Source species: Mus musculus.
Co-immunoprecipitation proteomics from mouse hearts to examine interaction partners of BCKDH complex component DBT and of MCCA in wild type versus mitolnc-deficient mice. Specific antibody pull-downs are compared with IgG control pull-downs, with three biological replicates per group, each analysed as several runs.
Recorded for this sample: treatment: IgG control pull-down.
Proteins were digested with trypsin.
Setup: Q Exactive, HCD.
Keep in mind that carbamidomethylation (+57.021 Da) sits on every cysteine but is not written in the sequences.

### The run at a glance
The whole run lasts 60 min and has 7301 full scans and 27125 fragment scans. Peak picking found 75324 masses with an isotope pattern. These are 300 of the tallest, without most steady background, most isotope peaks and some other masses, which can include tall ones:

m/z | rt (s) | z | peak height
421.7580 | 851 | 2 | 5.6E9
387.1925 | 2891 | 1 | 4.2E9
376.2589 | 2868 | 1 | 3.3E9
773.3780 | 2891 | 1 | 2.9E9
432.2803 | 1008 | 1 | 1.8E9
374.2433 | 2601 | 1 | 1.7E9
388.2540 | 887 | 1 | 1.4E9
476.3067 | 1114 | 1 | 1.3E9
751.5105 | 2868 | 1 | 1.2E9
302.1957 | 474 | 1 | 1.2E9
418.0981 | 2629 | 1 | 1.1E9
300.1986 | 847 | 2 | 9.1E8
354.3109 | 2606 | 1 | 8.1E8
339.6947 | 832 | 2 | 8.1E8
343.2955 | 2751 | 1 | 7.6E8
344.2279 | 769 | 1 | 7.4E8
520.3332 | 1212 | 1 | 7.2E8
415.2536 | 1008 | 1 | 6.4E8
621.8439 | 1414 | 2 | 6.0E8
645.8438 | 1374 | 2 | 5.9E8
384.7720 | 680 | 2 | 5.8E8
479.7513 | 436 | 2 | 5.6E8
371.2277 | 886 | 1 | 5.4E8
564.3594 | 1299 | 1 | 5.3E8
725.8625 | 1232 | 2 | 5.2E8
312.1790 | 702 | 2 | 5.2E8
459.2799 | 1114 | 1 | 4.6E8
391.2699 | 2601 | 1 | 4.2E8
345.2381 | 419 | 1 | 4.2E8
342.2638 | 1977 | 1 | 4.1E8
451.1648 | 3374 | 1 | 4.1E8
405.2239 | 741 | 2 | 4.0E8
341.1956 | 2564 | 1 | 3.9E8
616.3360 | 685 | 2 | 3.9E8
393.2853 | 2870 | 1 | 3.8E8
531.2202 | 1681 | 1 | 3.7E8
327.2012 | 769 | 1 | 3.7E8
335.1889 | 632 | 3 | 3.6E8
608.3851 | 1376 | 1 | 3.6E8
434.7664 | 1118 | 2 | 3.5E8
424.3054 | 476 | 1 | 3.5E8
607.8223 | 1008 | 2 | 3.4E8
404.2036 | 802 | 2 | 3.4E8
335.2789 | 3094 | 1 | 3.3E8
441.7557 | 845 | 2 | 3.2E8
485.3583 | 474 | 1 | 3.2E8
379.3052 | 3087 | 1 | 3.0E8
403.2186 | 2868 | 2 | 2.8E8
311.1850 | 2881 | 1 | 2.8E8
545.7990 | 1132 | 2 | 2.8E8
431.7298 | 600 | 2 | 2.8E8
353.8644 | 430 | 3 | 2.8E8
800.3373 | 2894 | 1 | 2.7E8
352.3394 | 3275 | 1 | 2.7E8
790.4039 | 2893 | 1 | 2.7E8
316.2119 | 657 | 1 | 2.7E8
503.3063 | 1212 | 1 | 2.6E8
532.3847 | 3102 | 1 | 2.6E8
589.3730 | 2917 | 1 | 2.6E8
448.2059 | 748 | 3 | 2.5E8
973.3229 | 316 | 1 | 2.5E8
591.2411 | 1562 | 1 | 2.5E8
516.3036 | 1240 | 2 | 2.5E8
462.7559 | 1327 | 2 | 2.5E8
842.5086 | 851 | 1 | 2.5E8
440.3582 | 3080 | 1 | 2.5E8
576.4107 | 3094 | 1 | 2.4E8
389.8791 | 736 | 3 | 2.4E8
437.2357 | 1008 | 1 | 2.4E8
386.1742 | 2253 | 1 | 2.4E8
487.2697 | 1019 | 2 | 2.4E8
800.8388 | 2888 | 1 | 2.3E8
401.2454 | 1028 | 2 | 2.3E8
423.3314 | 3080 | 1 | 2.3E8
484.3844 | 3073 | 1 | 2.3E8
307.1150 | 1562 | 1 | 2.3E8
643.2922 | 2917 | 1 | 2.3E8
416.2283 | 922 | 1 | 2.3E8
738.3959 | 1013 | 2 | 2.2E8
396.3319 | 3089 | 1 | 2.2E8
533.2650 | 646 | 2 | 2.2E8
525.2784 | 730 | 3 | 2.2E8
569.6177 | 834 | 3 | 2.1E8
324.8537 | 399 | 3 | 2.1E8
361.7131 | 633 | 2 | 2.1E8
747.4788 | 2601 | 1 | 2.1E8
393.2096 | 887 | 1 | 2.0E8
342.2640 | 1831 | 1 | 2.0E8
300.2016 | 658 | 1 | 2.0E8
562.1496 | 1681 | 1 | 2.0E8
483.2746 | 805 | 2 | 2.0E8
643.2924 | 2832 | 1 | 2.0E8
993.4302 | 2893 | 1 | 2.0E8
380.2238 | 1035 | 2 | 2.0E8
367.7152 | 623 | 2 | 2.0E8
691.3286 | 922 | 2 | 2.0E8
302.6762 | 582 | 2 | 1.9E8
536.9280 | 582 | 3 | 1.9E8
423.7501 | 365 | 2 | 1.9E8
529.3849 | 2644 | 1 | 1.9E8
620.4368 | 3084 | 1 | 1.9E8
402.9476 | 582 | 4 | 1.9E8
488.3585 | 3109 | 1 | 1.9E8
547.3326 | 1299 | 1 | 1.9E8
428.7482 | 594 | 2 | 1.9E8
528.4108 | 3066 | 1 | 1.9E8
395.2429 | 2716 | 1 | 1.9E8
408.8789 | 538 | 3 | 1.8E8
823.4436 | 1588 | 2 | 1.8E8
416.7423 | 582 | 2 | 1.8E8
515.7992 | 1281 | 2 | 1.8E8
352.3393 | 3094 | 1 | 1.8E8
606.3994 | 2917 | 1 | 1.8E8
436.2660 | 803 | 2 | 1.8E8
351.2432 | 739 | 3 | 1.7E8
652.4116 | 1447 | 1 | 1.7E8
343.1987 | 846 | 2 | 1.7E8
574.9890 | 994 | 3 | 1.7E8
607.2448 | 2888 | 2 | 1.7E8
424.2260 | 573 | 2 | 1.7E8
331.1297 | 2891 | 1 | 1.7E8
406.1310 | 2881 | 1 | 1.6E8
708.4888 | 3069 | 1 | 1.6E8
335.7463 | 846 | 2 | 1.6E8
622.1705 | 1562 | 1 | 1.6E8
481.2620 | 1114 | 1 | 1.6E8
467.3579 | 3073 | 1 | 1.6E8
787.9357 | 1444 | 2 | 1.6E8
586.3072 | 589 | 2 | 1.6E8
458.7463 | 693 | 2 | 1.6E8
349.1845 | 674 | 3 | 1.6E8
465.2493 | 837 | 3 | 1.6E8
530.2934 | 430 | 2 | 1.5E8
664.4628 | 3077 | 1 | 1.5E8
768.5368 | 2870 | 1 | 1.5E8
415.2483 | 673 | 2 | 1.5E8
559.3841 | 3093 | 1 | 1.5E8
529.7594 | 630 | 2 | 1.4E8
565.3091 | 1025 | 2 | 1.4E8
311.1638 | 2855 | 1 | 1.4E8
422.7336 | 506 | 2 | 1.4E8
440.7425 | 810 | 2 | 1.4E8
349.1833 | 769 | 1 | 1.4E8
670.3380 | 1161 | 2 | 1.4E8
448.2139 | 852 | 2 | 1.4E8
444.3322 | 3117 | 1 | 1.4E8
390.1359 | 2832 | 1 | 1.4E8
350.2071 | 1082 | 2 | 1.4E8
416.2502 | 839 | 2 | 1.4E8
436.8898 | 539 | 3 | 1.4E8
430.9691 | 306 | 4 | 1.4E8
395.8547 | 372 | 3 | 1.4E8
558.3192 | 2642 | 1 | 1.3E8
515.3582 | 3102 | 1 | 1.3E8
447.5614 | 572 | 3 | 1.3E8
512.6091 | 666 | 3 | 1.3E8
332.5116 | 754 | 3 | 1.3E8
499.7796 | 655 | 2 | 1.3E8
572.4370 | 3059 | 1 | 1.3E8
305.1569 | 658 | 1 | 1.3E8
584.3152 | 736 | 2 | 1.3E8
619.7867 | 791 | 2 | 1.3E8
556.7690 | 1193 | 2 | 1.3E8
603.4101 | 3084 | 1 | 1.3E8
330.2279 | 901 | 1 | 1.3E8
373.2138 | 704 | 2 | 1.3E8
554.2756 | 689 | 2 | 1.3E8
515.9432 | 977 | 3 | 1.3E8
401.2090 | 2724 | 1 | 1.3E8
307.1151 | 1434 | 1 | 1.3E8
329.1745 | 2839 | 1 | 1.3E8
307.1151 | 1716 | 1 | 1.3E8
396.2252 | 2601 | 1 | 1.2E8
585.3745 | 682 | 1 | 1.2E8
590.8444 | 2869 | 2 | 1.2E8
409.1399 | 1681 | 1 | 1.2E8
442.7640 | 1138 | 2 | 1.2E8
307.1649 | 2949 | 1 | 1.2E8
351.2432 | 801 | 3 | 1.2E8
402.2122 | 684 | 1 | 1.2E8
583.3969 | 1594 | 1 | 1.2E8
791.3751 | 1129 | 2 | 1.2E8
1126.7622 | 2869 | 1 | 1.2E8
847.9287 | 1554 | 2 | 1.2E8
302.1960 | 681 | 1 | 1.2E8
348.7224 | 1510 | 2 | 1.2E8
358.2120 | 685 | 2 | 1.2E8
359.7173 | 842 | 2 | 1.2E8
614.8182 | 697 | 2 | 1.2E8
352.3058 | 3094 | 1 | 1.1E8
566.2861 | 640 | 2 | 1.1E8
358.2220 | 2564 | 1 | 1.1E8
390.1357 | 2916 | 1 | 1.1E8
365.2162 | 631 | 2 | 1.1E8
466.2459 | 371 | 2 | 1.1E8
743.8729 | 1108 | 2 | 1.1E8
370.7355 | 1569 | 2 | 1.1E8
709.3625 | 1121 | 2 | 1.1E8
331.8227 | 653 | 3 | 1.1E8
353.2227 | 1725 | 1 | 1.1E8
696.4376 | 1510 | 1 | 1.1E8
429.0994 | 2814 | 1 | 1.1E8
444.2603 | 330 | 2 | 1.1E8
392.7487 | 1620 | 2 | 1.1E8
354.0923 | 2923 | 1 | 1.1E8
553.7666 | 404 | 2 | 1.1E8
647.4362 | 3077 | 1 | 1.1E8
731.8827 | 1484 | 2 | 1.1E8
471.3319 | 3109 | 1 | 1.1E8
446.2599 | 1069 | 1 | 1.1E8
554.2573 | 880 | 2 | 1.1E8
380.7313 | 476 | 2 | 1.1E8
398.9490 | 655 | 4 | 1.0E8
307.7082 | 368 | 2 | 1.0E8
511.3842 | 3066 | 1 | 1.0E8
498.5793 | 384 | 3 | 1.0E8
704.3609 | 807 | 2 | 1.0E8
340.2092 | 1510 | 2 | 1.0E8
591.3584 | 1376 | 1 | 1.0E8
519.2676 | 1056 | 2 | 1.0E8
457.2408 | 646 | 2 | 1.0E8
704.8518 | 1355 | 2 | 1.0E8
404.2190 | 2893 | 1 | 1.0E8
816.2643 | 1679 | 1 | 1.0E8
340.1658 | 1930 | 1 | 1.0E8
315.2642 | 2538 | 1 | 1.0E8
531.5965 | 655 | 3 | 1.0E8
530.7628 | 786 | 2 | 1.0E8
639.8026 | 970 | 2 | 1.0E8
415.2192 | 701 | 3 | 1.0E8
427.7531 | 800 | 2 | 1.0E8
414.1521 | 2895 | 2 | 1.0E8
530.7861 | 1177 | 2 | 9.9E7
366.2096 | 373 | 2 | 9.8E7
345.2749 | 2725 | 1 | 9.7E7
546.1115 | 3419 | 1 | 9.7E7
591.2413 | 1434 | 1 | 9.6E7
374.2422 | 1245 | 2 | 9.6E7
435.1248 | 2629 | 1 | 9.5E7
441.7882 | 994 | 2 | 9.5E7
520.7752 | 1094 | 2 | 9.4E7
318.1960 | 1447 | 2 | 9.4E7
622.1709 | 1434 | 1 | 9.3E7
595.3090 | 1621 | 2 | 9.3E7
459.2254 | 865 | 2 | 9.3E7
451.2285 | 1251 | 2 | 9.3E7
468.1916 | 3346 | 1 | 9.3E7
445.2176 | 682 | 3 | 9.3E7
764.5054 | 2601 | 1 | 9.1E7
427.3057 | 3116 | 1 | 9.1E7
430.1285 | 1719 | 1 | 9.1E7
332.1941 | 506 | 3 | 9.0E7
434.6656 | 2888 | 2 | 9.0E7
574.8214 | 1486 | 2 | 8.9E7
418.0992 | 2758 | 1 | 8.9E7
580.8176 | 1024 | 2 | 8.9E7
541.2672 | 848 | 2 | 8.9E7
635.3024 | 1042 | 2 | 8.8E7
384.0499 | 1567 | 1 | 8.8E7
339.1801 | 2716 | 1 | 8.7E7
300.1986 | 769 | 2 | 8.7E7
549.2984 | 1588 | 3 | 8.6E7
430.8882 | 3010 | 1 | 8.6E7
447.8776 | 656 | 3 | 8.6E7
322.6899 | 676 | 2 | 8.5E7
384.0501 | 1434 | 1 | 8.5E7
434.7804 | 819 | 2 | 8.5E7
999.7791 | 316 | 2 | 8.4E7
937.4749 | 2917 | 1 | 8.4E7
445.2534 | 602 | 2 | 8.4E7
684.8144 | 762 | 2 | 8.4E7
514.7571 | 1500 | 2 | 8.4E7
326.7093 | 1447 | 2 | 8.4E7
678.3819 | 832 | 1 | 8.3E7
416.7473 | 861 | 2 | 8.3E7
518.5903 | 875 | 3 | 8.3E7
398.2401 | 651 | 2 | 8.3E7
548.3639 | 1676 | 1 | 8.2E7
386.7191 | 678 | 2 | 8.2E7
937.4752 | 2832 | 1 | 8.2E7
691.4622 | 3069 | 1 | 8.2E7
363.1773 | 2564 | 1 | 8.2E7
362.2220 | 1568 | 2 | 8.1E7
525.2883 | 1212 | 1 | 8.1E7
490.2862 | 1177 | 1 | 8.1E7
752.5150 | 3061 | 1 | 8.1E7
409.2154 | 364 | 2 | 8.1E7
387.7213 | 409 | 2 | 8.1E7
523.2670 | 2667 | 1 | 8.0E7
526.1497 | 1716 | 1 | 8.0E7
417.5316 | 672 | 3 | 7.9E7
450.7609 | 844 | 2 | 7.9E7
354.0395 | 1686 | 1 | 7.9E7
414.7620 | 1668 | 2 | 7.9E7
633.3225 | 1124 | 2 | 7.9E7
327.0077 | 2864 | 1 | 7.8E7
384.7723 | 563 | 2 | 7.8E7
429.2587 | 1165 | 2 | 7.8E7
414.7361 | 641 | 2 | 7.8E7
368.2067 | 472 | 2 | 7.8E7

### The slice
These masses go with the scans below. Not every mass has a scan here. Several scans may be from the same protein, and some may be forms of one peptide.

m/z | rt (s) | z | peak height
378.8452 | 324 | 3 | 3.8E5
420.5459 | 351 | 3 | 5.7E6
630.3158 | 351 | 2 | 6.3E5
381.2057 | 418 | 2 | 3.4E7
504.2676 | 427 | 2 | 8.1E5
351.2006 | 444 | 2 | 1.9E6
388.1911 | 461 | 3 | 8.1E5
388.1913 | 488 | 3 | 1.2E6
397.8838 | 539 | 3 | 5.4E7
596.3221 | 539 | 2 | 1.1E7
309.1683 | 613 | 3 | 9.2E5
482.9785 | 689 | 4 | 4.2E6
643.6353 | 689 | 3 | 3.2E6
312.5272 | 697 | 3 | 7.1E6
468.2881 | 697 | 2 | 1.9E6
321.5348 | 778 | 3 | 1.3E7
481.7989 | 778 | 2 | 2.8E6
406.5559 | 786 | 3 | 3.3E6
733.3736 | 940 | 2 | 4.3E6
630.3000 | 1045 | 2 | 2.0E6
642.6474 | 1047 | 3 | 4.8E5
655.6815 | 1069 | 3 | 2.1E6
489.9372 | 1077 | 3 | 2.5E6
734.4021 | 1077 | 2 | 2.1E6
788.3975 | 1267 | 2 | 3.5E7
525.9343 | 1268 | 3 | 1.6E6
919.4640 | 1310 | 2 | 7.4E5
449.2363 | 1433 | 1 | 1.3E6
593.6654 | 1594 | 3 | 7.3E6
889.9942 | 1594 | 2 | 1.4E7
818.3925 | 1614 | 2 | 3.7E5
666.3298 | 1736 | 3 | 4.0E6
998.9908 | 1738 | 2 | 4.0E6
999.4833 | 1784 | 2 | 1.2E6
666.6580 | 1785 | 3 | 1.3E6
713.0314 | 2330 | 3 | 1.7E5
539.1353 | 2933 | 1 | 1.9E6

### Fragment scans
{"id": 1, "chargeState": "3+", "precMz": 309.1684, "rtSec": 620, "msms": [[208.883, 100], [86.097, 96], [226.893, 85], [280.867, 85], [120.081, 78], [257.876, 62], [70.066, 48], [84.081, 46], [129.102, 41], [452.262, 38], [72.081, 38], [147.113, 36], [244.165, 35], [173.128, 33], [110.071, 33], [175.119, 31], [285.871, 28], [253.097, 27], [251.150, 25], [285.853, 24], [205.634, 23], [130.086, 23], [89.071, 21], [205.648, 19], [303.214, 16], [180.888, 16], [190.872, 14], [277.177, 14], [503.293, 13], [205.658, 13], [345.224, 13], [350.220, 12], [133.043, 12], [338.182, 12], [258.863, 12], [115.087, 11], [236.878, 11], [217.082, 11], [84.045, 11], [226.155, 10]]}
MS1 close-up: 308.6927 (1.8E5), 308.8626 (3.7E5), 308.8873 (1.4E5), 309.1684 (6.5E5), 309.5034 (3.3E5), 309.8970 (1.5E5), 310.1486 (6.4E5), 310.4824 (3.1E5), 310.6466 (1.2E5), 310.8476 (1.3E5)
Top hit: ACTVHLPK, fairly confident
What each peak is: 70.066 = imm P, 72.081 = imm V, 84.081 = imm K-NH3, 86.097 = imm L/I, 110.071 = imm H, 129.102 = y1-H2O+, 130.086 = y1-NH3+, 133.043 = imm C(cam), 147.113 = y1+, 226.155 = y2-H2O+, 244.165 = y2+, 338.182 = internal TVH, 350.220 = internal VHL

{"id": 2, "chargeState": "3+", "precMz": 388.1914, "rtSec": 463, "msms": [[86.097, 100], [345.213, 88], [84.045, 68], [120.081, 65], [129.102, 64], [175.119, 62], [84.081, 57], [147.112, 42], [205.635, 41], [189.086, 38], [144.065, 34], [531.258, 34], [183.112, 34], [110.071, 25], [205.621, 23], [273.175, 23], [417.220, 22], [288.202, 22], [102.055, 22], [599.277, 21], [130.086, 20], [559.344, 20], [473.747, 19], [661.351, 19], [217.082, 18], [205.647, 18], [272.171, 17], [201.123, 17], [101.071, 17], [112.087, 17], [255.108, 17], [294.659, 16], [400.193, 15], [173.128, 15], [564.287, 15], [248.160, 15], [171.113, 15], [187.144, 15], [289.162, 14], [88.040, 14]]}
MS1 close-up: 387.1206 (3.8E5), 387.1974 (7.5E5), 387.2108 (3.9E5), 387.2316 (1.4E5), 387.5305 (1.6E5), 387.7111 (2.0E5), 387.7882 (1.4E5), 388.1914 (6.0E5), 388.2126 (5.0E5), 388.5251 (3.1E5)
Top hit: TDRPQ[+0.9840]FQNR, confident
What each peak is: 84.045 = imm Q-NH3, 88.040 = imm D, 101.071 = imm Q, 112.087 = imm R-NH3, 120.081 = imm F, 175.119 = y1+, 189.086 = a2+, 217.082 = b2+, 289.162 = y2+, 400.193 = y3-NH3+, 417.220 = y3+, 473.747 = y7++, 531.258 = y8++, 564.287 = y4+, 599.277 = b5+

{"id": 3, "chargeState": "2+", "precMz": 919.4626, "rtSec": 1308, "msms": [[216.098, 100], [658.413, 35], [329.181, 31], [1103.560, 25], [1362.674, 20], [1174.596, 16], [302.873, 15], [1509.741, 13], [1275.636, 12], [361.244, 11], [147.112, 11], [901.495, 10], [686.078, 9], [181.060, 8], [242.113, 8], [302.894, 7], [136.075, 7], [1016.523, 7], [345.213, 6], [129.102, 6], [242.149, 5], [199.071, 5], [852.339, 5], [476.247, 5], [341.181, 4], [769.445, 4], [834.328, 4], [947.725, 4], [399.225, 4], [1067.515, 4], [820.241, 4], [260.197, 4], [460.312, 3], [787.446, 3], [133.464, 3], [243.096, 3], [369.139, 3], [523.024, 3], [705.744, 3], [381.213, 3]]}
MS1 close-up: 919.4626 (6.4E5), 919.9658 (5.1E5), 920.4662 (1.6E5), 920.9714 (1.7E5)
Top hit: SQIFSTASDNQ[+0.9840]PTVTIK, leaning; or SQIFSTASDN[+0.9840]QPTVTIK, doubtful
The site of the modification is ambiguous.
What each peak is (best match): 129.102 = y1-H2O+, 147.112 = y1+, 199.071 = b2-NH3+, 216.098 = b2+, 242.149 = internal QI, 260.197 = y2+, 329.181 = b3+, 361.244 = y3+, 399.225 = internal PTVT, 460.312 = y4+, 476.247 = b4+, 658.413 = y6+, 769.445 = y7-H2O+, 787.446 = y7+, 901.495 = y8+, 1016.523 = y9+, 1103.560 = y10+, 1174.596 = y11+, 1275.636 = y12+, 1362.674 = y13+, 1509.741 = y14+

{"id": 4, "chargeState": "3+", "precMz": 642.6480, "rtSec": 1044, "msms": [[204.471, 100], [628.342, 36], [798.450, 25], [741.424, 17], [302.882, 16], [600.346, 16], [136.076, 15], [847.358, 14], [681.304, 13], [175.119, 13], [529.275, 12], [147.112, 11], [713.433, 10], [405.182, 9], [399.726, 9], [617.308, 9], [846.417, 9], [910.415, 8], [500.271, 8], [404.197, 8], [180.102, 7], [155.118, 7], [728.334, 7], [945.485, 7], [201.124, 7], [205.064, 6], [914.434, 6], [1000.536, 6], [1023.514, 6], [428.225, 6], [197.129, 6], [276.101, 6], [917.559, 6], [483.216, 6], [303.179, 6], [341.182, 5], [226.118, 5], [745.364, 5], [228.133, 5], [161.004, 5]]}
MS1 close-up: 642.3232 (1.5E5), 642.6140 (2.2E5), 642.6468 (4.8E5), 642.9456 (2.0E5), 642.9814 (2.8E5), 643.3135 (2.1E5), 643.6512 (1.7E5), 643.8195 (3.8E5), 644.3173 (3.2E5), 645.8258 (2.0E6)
Top hit: RVGDTVLGM[+15.9949]ATQCVQM[+15.9949]K, confident
What each peak is: 147.112 = y1+, 276.101 = internal GM[+15.9949]A, 399.726 = b8++, 404.197 = y3-H2O+, 405.182 = y6++, 428.225 = b4+, 529.275 = b5+, 600.346 = a6+, 617.308 = y5-CH4SO+, 628.342 = b6+, 681.304 = y5+, 713.433 = a7+, 741.424 = b7+, 745.364 = y6-CH4SO+, 798.450 = b8+, 846.417 = y7-CH4SO+, 910.415 = y7+, 945.485 = b9+

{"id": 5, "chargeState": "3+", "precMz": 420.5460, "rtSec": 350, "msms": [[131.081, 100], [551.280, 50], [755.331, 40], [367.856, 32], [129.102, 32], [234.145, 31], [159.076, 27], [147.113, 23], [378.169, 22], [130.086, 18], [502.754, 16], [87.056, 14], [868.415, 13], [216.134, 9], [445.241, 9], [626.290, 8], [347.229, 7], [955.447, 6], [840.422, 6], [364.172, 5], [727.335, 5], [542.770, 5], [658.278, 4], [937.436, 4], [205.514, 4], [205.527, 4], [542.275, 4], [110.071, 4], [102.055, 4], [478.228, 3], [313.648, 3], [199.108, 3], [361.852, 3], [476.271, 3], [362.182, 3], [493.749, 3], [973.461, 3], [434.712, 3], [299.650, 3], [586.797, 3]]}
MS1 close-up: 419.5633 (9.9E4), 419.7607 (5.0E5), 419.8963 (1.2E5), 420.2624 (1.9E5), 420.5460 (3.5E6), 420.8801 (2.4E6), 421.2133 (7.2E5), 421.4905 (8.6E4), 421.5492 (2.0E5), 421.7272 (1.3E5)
Top hit: SAPDRQEEISK, confident
What each peak is: 102.055 = imm E, 129.102 = y1-H2O+, 130.086 = y1-NH3+, 131.081 = a2+, 147.113 = y1+, 159.076 = b2+, 216.134 = y2-H2O+, 234.145 = y2+, 347.229 = y3+, 367.856 = y9+++, 445.241 = y7++, 476.271 = y4+, 493.749 = y8-H2O++, 502.754 = y8++, 542.275 = y9-H2O++, 542.770 = y9-NH3++, 551.280 = y9++, 586.797 = y10++, 626.290 = internal PDRQE, 755.331 = internal PDRQEE

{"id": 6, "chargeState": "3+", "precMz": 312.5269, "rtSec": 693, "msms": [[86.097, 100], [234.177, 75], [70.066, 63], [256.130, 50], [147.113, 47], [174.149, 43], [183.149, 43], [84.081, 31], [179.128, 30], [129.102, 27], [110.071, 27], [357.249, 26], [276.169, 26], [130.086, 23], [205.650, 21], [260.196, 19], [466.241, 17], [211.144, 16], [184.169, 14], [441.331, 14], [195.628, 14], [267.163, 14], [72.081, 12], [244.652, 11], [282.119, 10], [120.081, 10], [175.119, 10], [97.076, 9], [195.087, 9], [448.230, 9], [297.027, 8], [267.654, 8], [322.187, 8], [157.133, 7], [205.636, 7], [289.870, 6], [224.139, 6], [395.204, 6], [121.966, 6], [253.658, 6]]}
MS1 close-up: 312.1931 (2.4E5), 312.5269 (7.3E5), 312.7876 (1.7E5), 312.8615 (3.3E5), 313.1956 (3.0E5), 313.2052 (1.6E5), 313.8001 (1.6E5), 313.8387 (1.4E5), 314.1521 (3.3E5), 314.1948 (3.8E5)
Top hit: AIHGSLPIK, confident
What each peak is: 70.066 = imm P, 84.081 = imm K-NH3, 86.097 = imm L/I, 110.071 = imm H, 129.102 = y1-H2O+, 130.086 = y1-NH3+, 147.113 = y1+, 157.133 = a2+, 179.128 = y3++, 183.149 = internal LP-CO, 195.087 = internal HG, 211.144 = internal LP, 260.196 = y2+, 282.119 = internal HGS, 322.187 = b3+, 357.249 = y3+, 395.204 = internal IHGS, 448.230 = b5-H2O+, 466.241 = b5+

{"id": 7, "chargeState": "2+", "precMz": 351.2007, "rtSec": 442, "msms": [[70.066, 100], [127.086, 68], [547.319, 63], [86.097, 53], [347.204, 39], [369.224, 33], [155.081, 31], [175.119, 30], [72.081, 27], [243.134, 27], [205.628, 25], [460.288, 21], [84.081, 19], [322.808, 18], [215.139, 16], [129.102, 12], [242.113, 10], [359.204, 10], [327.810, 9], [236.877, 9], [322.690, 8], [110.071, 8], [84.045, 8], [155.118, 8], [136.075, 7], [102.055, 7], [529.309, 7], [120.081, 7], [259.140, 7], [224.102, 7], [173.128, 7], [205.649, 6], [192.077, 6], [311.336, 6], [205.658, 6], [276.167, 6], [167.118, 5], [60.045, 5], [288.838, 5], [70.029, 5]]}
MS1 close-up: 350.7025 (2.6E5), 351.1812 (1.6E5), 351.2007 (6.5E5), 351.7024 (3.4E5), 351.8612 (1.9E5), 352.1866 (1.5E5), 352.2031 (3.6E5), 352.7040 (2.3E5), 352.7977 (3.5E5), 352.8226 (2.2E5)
Top hit: GPSLATR, confident
What each peak is: 60.045 = imm S, 70.066 = imm P, 86.097 = imm L/I, 127.086 = a2+, 155.081 = b2+, 175.119 = y1+, 224.102 = b3-H2O+, 242.113 = b3+, 259.140 = y2-NH3+, 276.167 = y2+, 322.690 = y6++, 347.204 = y3+, 460.288 = y4+, 529.309 = y5-H2O+, 547.319 = y5+

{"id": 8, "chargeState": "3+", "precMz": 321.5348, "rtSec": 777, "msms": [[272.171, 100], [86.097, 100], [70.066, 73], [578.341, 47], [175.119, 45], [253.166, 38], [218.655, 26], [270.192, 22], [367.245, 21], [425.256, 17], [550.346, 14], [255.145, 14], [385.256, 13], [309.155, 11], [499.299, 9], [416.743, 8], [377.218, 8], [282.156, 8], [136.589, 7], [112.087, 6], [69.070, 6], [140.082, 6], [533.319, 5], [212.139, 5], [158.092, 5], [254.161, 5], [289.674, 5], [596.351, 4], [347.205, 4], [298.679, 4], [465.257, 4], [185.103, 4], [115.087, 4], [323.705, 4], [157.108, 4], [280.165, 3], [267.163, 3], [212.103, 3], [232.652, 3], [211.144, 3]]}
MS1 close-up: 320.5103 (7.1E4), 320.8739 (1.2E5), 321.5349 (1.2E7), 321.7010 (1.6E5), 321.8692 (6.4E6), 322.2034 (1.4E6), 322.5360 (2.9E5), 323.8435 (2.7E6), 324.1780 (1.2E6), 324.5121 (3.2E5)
Top hit: LRPPNIPR, confident
What each peak is: 70.066 = imm P, 86.097 = imm L/I, 112.087 = imm R-NH3, 136.589 = y2++, 157.108 = y1-H2O+, 158.092 = y1-NH3+, 175.119 = y1+, 211.144 = internal IP, 212.103 = internal PN, 232.652 = b4++, 253.166 = b2-NH3+, 254.161 = y2-H2O+, 255.145 = y2-NH3+, 270.192 = b2+, 272.171 = y2+, 289.674 = b5++, 298.679 = y5++, 309.155 = internal PPN, 347.205 = y6++, 367.245 = b3+, 385.256 = y3+, 416.743 = y7-NH3++, 425.256 = y7++, 465.257 = internal RPPN, 499.299 = y4+, 550.346 = a5+, 578.341 = b5+, 596.351 = y5+

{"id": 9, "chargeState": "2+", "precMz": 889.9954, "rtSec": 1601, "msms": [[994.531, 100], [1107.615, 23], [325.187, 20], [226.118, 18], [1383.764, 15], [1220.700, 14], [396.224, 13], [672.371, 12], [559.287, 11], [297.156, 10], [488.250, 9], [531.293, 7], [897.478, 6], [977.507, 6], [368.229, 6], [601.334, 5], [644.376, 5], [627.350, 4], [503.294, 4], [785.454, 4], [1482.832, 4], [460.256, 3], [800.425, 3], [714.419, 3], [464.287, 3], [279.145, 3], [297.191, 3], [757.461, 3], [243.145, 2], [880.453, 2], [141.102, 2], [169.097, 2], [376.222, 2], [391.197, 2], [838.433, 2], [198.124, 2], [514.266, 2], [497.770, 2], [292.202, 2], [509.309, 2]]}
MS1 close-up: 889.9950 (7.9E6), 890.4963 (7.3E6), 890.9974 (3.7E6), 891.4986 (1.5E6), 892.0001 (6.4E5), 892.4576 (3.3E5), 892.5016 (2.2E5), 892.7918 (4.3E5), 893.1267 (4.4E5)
Top hit: APQVYILPPPAEQLSR, confident
What each peak is: 141.102 = a2+, 169.097 = b2+, 198.124 = internal PQ-CO, 226.118 = internal PQ, 279.145 = b3-H2O+, 297.156 = b3+, 325.187 = internal PQV, 368.229 = a4+, 376.222 = internal VYI, 391.197 = internal QVY, 396.224 = b4+, 488.250 = internal PQVY, 497.770 = y9++, 503.294 = y4+, 531.293 = a5+, 559.287 = b5+, 601.334 = internal PQVYI, 644.376 = a6+, 672.371 = b6+, 714.419 = internal PQVYIL, 757.461 = a7+, 785.454 = b7+, 800.425 = y7+, 880.453 = y8-NH3+, 897.478 = y8+, 977.507 = y9-NH3+, 994.531 = y9+, 1107.615 = y10+, 1220.700 = y11+, 1383.764 = y12+, 1482.832 = y13+

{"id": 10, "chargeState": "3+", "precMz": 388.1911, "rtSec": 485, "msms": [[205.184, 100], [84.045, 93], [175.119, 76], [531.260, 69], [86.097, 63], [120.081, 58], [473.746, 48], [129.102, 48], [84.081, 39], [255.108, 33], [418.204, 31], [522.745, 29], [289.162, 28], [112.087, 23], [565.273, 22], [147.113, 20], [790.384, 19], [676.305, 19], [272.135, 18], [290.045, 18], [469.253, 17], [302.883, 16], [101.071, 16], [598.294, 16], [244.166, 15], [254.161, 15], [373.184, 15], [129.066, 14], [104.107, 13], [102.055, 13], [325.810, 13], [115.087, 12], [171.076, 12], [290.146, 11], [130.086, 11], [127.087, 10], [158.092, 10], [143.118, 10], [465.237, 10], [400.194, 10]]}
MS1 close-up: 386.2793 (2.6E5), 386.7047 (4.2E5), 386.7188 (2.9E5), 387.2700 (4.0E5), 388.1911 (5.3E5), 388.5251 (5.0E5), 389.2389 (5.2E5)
The same precursor as scan 2 and at about the same time. A modification may sit on another residue here, which would move the fragments between the two sites. The peaks in common include that scan's y1+, y2+, y7++ and y8++.
Top hit: TDRPQFQ[+0.9840]NR, fairly confident; or TDRPQFQN[+0.9840]R, doubtful
The site of the modification is ambiguous.
What each peak is (best match): 84.045 = imm Q-NH3, 101.071 = imm Q, 112.087 = imm R-NH3, 120.081 = imm F, 158.092 = y1-NH3+, 175.119 = y1+, 254.161 = internal RP, 272.135 = y2-NH3+, 289.162 = y2+, 373.184 = b3+, 400.194 = y3-H2O+, 418.204 = y3+, 465.237 = y7-NH3++, 473.746 = y7++, 522.745 = y8-NH3++, 531.260 = y8++, 565.273 = y4+, 598.294 = b5+, 676.305 = y5-NH3+, 790.384 = y6+

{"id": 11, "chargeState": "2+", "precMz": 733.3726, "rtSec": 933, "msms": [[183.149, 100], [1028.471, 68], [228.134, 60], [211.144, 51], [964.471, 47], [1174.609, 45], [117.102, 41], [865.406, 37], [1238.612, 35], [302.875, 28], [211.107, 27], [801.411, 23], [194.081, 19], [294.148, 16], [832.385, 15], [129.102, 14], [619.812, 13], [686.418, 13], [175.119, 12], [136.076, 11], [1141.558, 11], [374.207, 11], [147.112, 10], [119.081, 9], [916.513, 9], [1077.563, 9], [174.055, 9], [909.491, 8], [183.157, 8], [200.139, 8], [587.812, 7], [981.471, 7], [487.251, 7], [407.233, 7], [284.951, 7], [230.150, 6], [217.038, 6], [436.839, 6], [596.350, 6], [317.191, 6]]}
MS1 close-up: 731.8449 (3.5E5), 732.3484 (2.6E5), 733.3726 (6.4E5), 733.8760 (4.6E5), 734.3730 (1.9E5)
Top hit: VQPIYGGTNEIM[+15.9949]K, confident
What each peak is: 129.102 = y1-H2O+, 136.076 = imm Y, 147.112 = y1+, 200.139 = a2+, 211.107 = b2-NH3+, 228.134 = b2+, 230.150 = y2-CH4SO+, 294.148 = y2+, 374.207 = internal PIY, 407.233 = y3+, 587.812 = y11-CH4SO++, 619.812 = y11++, 801.411 = y8-CH4SO+, 865.406 = y8+, 964.471 = y9-CH4SO+, 1028.471 = y9+, 1077.563 = y10-CH4SO+, 1141.558 = y10+, 1174.609 = y11-CH4SO+, 1238.612 = y11+

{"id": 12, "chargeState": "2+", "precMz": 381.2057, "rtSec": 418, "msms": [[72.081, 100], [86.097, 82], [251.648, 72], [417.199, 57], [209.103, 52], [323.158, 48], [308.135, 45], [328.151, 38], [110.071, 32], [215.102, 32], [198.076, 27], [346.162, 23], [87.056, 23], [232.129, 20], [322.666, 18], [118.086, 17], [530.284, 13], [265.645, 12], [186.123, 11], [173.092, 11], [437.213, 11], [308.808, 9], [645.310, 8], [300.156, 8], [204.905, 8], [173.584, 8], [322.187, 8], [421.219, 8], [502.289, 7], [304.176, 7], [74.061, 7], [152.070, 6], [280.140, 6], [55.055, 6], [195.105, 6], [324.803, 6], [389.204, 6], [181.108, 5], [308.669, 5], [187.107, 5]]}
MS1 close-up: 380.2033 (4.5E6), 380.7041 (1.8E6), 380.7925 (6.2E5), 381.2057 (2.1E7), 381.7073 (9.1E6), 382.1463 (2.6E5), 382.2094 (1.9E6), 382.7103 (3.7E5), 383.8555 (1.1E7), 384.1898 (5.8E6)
Top hit: HAHAINV, confident
What each peak is: 72.081 = imm V, 86.097 = imm L/I, 87.056 = imm N, 110.071 = imm H, 118.086 = y1+, 181.108 = a2+, 209.103 = b2+, 215.102 = y2-NH3+, 232.129 = y2+, 265.645 = b5++, 280.140 = internal AHA, 322.187 = internal HAI, 322.666 = b6++, 328.151 = b3-H2O+, 346.162 = b3+, 389.204 = a4+, 417.199 = b4+, 502.289 = a5+, 530.284 = b5+

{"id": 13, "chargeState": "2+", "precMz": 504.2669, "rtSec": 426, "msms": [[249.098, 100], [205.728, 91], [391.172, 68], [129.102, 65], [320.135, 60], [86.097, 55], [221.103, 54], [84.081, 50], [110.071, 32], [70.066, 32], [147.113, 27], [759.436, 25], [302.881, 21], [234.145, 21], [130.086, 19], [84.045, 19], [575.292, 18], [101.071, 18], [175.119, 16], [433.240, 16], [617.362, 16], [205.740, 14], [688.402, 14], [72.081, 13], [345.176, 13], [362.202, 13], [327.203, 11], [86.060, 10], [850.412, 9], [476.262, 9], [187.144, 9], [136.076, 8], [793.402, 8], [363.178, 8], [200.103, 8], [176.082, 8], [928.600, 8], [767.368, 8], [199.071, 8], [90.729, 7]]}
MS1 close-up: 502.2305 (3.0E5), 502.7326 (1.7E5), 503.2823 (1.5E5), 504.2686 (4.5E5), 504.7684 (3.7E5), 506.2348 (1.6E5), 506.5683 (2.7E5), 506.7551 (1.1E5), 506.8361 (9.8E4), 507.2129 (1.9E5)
Top hit: [-17.0265]-QHAALAAQSK, confident
What each peak is: 84.045 = a1+, 84.081 = imm K-NH3, 86.097 = imm L/I, 101.071 = imm Q, 110.071 = imm H, 129.102 = y1-H2O+, 130.086 = y1-NH3+, 147.113 = y1+, 200.103 = internal AQ, 221.103 = a2+, 234.145 = y2+, 249.098 = b2+, 320.135 = b3+, 327.203 = internal AALA, 345.176 = y3-NH3+, 362.202 = y3+, 363.178 = a4+, 391.172 = b4+, 433.240 = y4+, 575.292 = b6+, 617.362 = y6+, 688.402 = y7+, 759.436 = y8+

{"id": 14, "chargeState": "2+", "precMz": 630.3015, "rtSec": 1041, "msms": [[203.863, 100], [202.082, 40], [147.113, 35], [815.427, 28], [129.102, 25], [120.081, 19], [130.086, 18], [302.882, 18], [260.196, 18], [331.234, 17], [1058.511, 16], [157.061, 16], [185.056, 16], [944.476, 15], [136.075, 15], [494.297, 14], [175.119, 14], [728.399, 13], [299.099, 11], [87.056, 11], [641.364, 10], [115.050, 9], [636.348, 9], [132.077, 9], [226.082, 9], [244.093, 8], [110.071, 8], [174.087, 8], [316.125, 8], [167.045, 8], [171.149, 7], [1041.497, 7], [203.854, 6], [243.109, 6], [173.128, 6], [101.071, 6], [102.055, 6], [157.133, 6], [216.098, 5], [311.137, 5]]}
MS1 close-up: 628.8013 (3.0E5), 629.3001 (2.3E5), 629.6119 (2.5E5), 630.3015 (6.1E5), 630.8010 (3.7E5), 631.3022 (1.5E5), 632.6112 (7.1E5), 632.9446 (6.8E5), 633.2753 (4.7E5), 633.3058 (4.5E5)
Top hit: SNNESSFYAIK, confident
What each peak is: 87.056 = imm N, 102.055 = imm E, 120.081 = imm F, 129.102 = y1-H2O+, 130.086 = y1-NH3+, 136.075 = imm Y, 147.113 = y1+, 174.087 = a2+, 185.056 = b2-NH3+, 202.082 = b2+, 216.098 = internal NE-CO, 226.082 = internal NE-H2O, 244.093 = internal NE, 260.196 = y2+, 299.099 = b3-NH3+, 311.137 = internal FY, 316.125 = b3+, 331.234 = y3+, 494.297 = y4+, 641.364 = y5+, 728.399 = y6+, 815.427 = y7+, 944.476 = y8+, 1041.497 = y9-NH3+, 1058.511 = y9+

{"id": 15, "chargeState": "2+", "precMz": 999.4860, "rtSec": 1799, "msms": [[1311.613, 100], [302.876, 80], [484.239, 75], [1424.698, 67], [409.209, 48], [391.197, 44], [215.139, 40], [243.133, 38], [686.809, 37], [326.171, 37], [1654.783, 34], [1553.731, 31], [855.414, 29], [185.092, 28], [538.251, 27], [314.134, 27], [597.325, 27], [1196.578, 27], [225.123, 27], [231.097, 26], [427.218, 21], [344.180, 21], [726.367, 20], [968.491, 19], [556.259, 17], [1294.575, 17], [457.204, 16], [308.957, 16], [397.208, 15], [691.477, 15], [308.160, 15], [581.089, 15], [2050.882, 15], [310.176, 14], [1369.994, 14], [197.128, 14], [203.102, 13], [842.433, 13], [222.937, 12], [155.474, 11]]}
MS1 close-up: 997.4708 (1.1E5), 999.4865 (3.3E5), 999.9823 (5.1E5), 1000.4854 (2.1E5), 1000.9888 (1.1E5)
Top hit: ELTTEIDNNIEQ[+0.9840]ISSYK, confident
What each peak is: 185.092 = internal TT-H2O, 203.102 = internal TT, 215.139 = a2+, 225.123 = b2-H2O+, 231.097 = internal TE, 243.133 = b2+, 310.176 = y2+, 326.171 = b3-H2O+, 344.180 = b3+, 397.208 = y3+, 427.218 = b4-H2O+, 457.204 = internal IDNN, 484.239 = y4+, 556.259 = b5-H2O+, 597.325 = y5+, 726.367 = y6+, 855.414 = y7+, 968.491 = y8+, 1196.578 = y10+, 1294.575 = y11-NH3+, 1311.613 = y11+, 1424.698 = y12+, 1553.731 = y13+, 1654.783 = y14+

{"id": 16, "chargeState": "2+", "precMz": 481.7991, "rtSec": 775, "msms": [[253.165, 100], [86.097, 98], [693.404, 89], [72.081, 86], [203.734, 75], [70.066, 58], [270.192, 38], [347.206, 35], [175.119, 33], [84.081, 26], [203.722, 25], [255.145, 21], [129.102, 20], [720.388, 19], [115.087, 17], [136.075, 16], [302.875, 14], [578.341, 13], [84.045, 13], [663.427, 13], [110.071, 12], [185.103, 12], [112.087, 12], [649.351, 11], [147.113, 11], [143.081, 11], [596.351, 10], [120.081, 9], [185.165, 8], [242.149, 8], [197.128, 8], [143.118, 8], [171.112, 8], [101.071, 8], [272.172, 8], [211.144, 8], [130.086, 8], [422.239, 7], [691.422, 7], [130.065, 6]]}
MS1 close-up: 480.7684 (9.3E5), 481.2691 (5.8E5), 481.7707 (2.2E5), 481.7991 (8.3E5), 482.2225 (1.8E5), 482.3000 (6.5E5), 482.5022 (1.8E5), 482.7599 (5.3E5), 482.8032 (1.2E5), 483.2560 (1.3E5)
Same neutral mass as scan 8, at another charge and at about the same time. The peaks in common include scan 8's b2+, b5+, y1+, y2+, y5+ and y6++.
Top hit: LRPPNIPR, confident
What each peak is: 70.066 = imm P, 86.097 = imm L/I, 112.087 = imm R-NH3, 175.119 = y1+, 211.144 = internal IP, 253.165 = b2-NH3+, 255.145 = y2-NH3+, 270.192 = b2+, 272.172 = y2+, 347.206 = y6++, 422.239 = internal PPNI, 578.341 = b5+, 596.351 = y5+, 663.427 = a6+, 691.422 = b6+, 693.404 = y6+

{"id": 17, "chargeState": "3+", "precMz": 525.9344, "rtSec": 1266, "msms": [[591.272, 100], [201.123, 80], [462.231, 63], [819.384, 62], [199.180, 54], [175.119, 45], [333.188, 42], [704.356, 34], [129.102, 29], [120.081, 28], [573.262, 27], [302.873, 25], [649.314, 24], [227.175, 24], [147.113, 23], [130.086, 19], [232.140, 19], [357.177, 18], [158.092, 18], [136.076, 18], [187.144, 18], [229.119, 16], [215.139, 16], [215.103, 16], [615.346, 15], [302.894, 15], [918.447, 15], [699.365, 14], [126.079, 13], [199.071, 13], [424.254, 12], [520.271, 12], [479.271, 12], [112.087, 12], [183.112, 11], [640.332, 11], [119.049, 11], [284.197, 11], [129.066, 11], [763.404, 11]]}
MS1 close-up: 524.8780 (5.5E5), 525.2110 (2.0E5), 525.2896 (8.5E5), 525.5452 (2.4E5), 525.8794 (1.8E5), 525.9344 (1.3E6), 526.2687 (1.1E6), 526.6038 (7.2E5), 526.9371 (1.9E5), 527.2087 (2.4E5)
Top hit: ILGADTSVDLEETGR, confident
What each peak is: 112.087 = imm R-NH3, 129.066 = internal GA, 158.092 = y1-NH3+, 175.119 = y1+, 199.180 = a2+, 201.123 = internal DL-CO, 215.103 = internal VD, 227.175 = b2+, 229.119 = internal DL, 232.140 = y2+, 284.197 = b3+, 333.188 = y3+, 357.177 = internal LGAD, 462.231 = y4+, 573.262 = y5-H2O+, 591.272 = y5+, 640.332 = b7-H2O+, 704.356 = y6+, 819.384 = y7+, 918.447 = y8+

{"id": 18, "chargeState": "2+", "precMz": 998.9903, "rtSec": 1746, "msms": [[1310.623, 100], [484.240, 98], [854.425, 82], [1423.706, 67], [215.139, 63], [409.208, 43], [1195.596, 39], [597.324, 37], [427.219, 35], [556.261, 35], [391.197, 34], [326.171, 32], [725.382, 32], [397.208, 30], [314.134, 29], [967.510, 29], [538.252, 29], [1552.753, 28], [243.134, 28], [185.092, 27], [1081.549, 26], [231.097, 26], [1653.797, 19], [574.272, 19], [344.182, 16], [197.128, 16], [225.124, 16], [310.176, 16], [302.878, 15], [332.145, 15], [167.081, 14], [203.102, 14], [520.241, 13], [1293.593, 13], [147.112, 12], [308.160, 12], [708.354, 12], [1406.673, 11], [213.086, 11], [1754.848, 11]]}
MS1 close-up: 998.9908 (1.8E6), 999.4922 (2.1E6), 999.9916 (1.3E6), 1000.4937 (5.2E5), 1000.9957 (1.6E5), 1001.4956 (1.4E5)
Compared with scan 15, this peptide measures about 0.99 Da lighter. Shared peaks include scan 15's b2+, b3+, y2+, y3+, y4+ and y5+. Moved by the same mass: scan 15's y6+ to 725.382, y7+ to 854.425, y8+ to 967.510, y10+ to 1195.596, y11+ to 1310.623.
Top hit: ELTTEIDNNIEQISSYK, confident
What each peak is: 147.112 = y1+, 185.092 = internal TT-H2O, 203.102 = internal TT, 213.086 = internal TE-H2O, 215.139 = a2+, 225.124 = b2-H2O+, 231.097 = internal TE, 243.134 = b2+, 310.176 = y2+, 314.134 = internal TTE-H2O, 326.171 = b3-H2O+, 332.145 = internal TTE, 344.182 = b3+, 397.208 = y3+, 427.219 = b4-H2O+, 484.240 = y4+, 556.261 = b5-H2O+, 574.272 = b5+, 597.324 = y5+, 708.354 = y6-NH3+, 725.382 = y6+, 854.425 = y7+, 967.510 = y8+, 1081.549 = y9+, 1195.596 = y10+, 1293.593 = y11-NH3+, 1310.623 = y11+, 1406.673 = y12-NH3+, 1423.706 = y12+, 1552.753 = y13+, 1653.797 = y14+, 1754.848 = y15+

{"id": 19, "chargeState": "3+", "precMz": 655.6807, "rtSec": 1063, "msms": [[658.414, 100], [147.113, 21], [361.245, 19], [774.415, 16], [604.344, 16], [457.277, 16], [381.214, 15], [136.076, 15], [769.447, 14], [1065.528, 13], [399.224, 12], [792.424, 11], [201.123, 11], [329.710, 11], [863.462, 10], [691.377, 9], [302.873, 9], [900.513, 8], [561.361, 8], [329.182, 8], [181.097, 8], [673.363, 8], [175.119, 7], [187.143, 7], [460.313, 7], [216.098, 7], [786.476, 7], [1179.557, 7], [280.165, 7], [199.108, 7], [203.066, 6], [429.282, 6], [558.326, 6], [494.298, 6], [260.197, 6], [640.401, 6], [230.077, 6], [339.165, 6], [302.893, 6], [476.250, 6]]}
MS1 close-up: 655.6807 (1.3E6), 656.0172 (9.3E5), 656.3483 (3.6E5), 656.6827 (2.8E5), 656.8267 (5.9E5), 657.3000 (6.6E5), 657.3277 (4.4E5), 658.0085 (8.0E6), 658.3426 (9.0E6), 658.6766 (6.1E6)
Top hit: KSQIFSTASDNQPTVTIK, confident
What each peak is: 147.113 = y1+, 199.108 = b2-NH3+, 201.123 = internal TV, 203.066 = internal SD, 216.098 = internal SQ, 230.077 = internal DN, 260.197 = y2+, 329.182 = internal SQI, 329.710 = y6++, 361.245 = y3+, 399.224 = internal PTVT, 429.282 = a4+, 457.277 = b4+, 460.313 = y4+, 476.250 = internal SQIF, 561.361 = y5+, 604.344 = b5+, 640.401 = y6-H2O+, 658.414 = y6+, 673.363 = b6-H2O+, 691.377 = b6+, 769.447 = y7-NH3+, 774.415 = b7-H2O+, 786.476 = y7+, 792.424 = b7+, 863.462 = b8+, 900.513 = y8+, 1065.528 = b10+, 1179.557 = b11+

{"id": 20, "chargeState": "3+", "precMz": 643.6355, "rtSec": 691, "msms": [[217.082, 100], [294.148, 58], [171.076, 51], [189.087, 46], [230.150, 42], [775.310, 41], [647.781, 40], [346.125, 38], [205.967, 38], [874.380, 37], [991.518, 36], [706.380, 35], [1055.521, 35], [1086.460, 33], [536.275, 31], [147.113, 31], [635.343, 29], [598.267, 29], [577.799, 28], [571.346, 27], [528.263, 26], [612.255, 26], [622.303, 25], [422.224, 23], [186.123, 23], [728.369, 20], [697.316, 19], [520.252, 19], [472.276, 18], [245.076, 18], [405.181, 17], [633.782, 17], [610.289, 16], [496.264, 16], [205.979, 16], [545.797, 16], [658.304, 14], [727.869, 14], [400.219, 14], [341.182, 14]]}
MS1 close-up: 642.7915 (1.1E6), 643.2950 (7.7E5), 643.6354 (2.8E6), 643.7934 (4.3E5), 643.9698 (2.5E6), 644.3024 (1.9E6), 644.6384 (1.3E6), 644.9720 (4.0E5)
Top hit: TDEEGKDVPDHAVLEM[+15.9949]K, confident
What each peak is: 147.113 = y1+, 186.123 = internal GK, 189.087 = a2+, 217.082 = b2+, 230.150 = y2-CH4SO+, 245.076 = internal DE, 294.148 = y2+, 346.125 = b3+, 400.219 = internal GKDV, 405.181 = y3-H2O+, 422.224 = y7++, 472.276 = y4-CH4SO+, 496.264 = y9-CH4SO++, 520.252 = internal PDHAV, 528.263 = y9++, 536.275 = y4+, 545.797 = y10-CH4SO++, 571.346 = y5-CH4SO+, 577.799 = y10++, 622.303 = precursor-CH4SO+++, 635.343 = y5+, 647.781 = b12++, 697.316 = b13++, 706.380 = y6+, 727.869 = y13++, 728.369 = y13++ 13C, 775.310 = b7+, 874.380 = b8+, 991.518 = y9-CH4SO+, 1055.521 = y9+, 1086.460 = b10+

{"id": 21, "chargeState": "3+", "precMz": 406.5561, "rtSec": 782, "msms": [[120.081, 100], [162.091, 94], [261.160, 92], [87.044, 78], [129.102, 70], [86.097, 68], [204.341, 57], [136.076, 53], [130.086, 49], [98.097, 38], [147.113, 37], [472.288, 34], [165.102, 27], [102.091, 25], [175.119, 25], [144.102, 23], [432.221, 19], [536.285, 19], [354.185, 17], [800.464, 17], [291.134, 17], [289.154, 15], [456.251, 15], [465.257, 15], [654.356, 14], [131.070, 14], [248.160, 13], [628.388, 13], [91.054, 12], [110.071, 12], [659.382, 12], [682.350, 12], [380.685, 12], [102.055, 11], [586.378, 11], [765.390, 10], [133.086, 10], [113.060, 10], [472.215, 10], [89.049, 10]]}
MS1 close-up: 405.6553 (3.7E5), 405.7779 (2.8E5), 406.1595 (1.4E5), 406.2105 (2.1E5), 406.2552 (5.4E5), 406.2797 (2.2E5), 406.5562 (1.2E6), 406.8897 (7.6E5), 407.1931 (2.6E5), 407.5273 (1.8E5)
Top hit: [+26.0157]-VYEGERPLTK, leaning
What each peak is: 86.097 = imm L/I, 98.097 = a1+, 102.055 = imm E, 129.102 = y1-H2O+, 130.086 = y1-NH3+, 136.076 = imm Y, 147.113 = y1+, 248.160 = y2+, 261.160 = a2+, 289.154 = b2+, 380.685 = b6++, 456.251 = y8-H2O++, 465.257 = y8++, 472.215 = internal EGER, 800.464 = y7+

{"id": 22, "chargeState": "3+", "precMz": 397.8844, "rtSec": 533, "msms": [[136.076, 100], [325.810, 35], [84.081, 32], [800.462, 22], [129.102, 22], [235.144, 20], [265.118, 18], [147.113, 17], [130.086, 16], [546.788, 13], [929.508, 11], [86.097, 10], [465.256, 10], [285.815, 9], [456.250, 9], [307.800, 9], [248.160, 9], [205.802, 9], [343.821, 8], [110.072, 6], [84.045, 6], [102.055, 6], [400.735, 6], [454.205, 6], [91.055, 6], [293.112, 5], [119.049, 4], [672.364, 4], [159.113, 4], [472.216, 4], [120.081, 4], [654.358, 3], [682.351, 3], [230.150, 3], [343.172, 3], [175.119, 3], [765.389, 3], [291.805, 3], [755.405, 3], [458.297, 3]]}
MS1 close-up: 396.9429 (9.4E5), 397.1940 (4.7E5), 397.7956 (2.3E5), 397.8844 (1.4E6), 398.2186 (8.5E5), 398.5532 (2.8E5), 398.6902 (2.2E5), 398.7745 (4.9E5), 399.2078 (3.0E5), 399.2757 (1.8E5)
Top hit: VYEGERPLTK, confident
What each peak is: 84.045 = imm E-H2O, 84.081 = imm K-NH3, 86.097 = imm L/I, 102.055 = imm E, 129.102 = y1-H2O+, 130.086 = y1-NH3+, 136.076 = imm Y, 147.113 = y1+, 230.150 = y2-H2O+, 235.144 = a2+, 248.160 = y2+, 265.118 = internal YE-CO, 293.112 = internal YE, 343.172 = internal GER, 400.735 = y7++, 456.250 = y8-H2O++, 458.297 = y4+, 465.256 = y8++, 472.216 = internal EGER, 546.788 = y9++, 800.462 = y7+, 929.508 = y8+

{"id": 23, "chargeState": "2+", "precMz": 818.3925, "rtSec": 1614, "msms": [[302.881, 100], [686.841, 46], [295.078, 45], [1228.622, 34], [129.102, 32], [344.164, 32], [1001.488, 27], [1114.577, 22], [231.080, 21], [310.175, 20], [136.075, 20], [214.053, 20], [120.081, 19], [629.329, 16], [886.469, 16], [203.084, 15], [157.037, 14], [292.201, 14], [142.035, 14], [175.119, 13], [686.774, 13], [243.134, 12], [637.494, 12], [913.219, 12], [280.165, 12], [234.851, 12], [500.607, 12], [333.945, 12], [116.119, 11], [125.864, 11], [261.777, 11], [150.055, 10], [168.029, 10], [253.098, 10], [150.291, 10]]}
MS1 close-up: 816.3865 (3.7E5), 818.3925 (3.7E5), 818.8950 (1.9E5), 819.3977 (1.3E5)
Top hit: M[+15.9949]M[+15.9949]LNIDVSATAFYK, confident
What each peak is: 120.081 = imm F, 129.102 = y1-H2O+, 136.075 = imm Y, 231.080 = b2-CH4SO+, 295.078 = b2+, 310.175 = y2+, 344.164 = b3-CH4SO+, 629.329 = y5+, 886.469 = y8+, 1001.488 = y9+, 1114.577 = y10+, 1228.622 = y11+

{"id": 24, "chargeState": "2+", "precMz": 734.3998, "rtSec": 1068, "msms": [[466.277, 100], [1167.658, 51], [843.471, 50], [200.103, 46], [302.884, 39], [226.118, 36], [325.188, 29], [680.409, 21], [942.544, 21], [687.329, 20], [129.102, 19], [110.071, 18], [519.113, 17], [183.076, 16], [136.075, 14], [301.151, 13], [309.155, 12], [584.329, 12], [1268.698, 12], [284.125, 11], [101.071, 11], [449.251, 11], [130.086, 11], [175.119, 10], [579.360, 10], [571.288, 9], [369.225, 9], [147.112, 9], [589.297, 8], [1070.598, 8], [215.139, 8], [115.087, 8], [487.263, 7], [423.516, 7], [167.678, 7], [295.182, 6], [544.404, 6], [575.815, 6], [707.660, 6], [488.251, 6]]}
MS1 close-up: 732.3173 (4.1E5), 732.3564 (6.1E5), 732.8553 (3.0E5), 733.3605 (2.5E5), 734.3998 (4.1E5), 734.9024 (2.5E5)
Top hit: AQTPQVYTIPPPR, confident
What each peak is: 101.071 = imm Q, 136.075 = imm Y, 175.119 = y1+, 183.076 = b2-NH3+, 200.103 = b2+, 215.139 = internal TI, 226.118 = internal PQ, 284.125 = b3-NH3+, 301.151 = b3+, 325.188 = internal PQV, 369.225 = y3+, 449.251 = y4-NH3+, 466.277 = y4+, 488.251 = internal PQVY, 575.815 = y10-NH3++, 579.360 = y5+, 584.329 = y10++, 589.297 = internal PQVYT, 680.409 = y6+, 843.471 = y7+, 942.544 = y8+, 1070.598 = y9+, 1167.658 = y10+, 1268.698 = y11+

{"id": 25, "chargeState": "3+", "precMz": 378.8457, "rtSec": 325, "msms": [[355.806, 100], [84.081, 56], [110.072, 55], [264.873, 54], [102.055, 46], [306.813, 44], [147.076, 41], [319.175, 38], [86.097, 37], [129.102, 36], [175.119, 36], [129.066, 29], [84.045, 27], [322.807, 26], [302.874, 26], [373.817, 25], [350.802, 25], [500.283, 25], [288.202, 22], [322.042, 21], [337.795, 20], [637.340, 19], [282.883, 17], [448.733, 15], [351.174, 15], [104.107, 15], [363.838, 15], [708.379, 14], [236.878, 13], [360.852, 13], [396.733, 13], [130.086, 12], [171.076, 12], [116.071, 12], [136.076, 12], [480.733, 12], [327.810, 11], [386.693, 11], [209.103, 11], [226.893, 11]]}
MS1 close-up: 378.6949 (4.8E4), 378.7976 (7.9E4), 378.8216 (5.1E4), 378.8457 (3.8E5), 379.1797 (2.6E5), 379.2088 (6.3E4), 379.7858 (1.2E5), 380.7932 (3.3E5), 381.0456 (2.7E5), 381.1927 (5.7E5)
Top hit: SSSTAHM[+15.9949]ELR, confident
What each peak is: 84.045 = imm E-H2O, 86.097 = imm L/I, 102.055 = imm E, 110.072 = imm H, 147.076 = a2+, 175.119 = y1+, 288.202 = y2+, 319.175 = y5-CH4SO++, 351.174 = y5++, 386.693 = y6++, 448.733 = y8-CH4SO++, 480.733 = y8++, 500.283 = y4-CH4SO+, 637.340 = y5-CH4SO+, 708.379 = y6-CH4SO+

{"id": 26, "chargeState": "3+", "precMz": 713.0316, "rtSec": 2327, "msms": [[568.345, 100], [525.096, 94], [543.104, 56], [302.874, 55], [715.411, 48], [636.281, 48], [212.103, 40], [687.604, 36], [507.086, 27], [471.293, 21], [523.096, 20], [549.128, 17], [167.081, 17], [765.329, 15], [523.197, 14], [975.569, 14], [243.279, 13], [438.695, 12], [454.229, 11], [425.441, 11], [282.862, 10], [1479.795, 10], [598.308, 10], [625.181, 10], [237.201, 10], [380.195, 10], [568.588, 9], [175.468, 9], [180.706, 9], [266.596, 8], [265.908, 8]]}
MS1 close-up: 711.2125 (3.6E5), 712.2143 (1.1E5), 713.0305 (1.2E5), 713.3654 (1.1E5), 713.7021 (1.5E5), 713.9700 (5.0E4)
Top hit: CPAPN[-17.0265]LEGGPSVFIFPPNIK, doubtful
What each peak is: 212.103 = internal GGP, 471.293 = y4+, 523.197 = b5+, 568.345 = y5+, 636.281 = b6+, 715.411 = y6+, 765.329 = b7+, 975.569 = y8+

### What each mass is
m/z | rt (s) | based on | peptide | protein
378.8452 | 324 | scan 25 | SSSTAHM[+15.9949]ELR | Ighv1-20
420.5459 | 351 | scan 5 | SAPDRQEEISK | Ago2
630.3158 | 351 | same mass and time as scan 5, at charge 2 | SAPDRQEEISK | Ago2
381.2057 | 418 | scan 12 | HAHAINV | Ldb3
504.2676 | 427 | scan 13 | [-17.0265]-QHAALAAQSK | Ablim1
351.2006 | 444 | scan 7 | GPSLATR | Mylk3
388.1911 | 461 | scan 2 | TDRPQ[+0.9840]FQNR | Hnrnpul1
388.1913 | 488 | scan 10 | TDRPQFQ[+0.9840]NR (site uncertain) | Hnrnpul1
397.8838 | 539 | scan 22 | VYEGERPLTK | Hspa5
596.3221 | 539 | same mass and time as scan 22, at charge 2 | VYEGERPLTK | Hspa5
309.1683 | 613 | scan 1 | ACTVHLPK | Prpf39
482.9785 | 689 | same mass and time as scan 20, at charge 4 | TDEEGKDVPDHAVLEM[+15.9949]K | Hnrnpul1
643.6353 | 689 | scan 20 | TDEEGKDVPDHAVLEM[+15.9949]K | Hnrnpul1
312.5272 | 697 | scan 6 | AIHGSLPIK | Prpf39
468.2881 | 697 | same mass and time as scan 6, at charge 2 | AIHGSLPIK | Prpf39
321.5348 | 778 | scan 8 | LRPPNIPR | Ablim1
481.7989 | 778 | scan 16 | LRPPNIPR | Ablim1
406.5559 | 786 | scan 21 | [+26.0157]-VYEGERPLTK (uncertain) | Hspa5, if the peptide is right
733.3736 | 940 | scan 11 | VQPIYGGTNEIM[+15.9949]K | Acadl
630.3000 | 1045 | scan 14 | SNNESSFYAIK | Prpf39
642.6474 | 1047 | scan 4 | RVGDTVLGM[+15.9949]ATQCVQM[+15.9949]K | Ago2
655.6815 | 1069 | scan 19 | KSQIFSTASDNQPTVTIK | Hspa5
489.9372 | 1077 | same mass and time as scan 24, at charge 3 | AQTPQVYTIPPPR | Ig gamma-3 chain C region (P03987)
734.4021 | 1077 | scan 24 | AQTPQVYTIPPPR | Ig gamma-3 chain C region (P03987)
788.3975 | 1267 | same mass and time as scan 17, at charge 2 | ILGADTSVDLEETGR | Atp5f1a
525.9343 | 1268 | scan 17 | ILGADTSVDLEETGR | Atp5f1a
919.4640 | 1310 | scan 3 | SQIFSTASDNQ[+0.9840]PTVTIK (site uncertain) | Hspa5
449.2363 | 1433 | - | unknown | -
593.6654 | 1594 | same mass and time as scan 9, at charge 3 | APQVYILPPPAEQLSR | Ighg2b
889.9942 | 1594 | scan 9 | APQVYILPPPAEQLSR | Ighg2b
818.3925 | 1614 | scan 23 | M[+15.9949]M[+15.9949]LNIDVSATAFYK | Ago2 (or a close relative)
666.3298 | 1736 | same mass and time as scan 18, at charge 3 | ELTTEIDNNIEQISSYK | KRT10 of Homo sapiens (or a close relative), a contaminant
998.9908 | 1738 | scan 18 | ELTTEIDNNIEQISSYK | KRT10 of Homo sapiens (or a close relative), a contaminant
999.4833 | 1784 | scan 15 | ELTTEIDNNIEQ[+0.9840]ISSYK | KRT10 of Homo sapiens (or a close relative), a contaminant
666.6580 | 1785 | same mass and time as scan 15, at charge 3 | ELTTEIDNNIEQ[+0.9840]ISSYK | KRT10 of Homo sapiens (or a close relative), a contaminant
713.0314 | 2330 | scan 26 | CPAPN[-17.0265]LEGGPSVFIFPPNIK (only a guess) | Ighg2b, if the peptide is right
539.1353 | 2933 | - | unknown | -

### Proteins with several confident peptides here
- Scans 1, 6 and 14: 3 peptides of Pre-mRNA-processing factor 39 (Prpf39, Q8K2Z2). These scans cover residues 410-417, 485-495 and 554-562 of its 665 residues.
- Scans 2, 10 and 20: 2 peptides of Heterogeneous nuclear ribonucleoprotein U-like protein 1 (Hnrnpul1, Q8VDM6). These scans cover residues 164-172 and 547-563 of its 859 residues.
- Scans 3, 19 and 22: 3 peptides of Endoplasmic reticulum chaperone BiP (Hspa5, P20029). These scans cover residues 448-475 of its 655 residues. Scan 21 may belong here too.
- Scans 4, 5 and 23: 3 peptides of Protein argonaute-2 (Ago2, Q8CJG0). These scans cover residues 214-227, 372-382 and 535-551 of its 860 residues. 1 of the peptides could also come from a close relative.
- Scans 8, 13 and 16: 2 peptides of Actin-binding LIM protein 1 (Ablim1, Q8K4G5). These scans cover residues 346-353 and 614-623 of its 861 residues.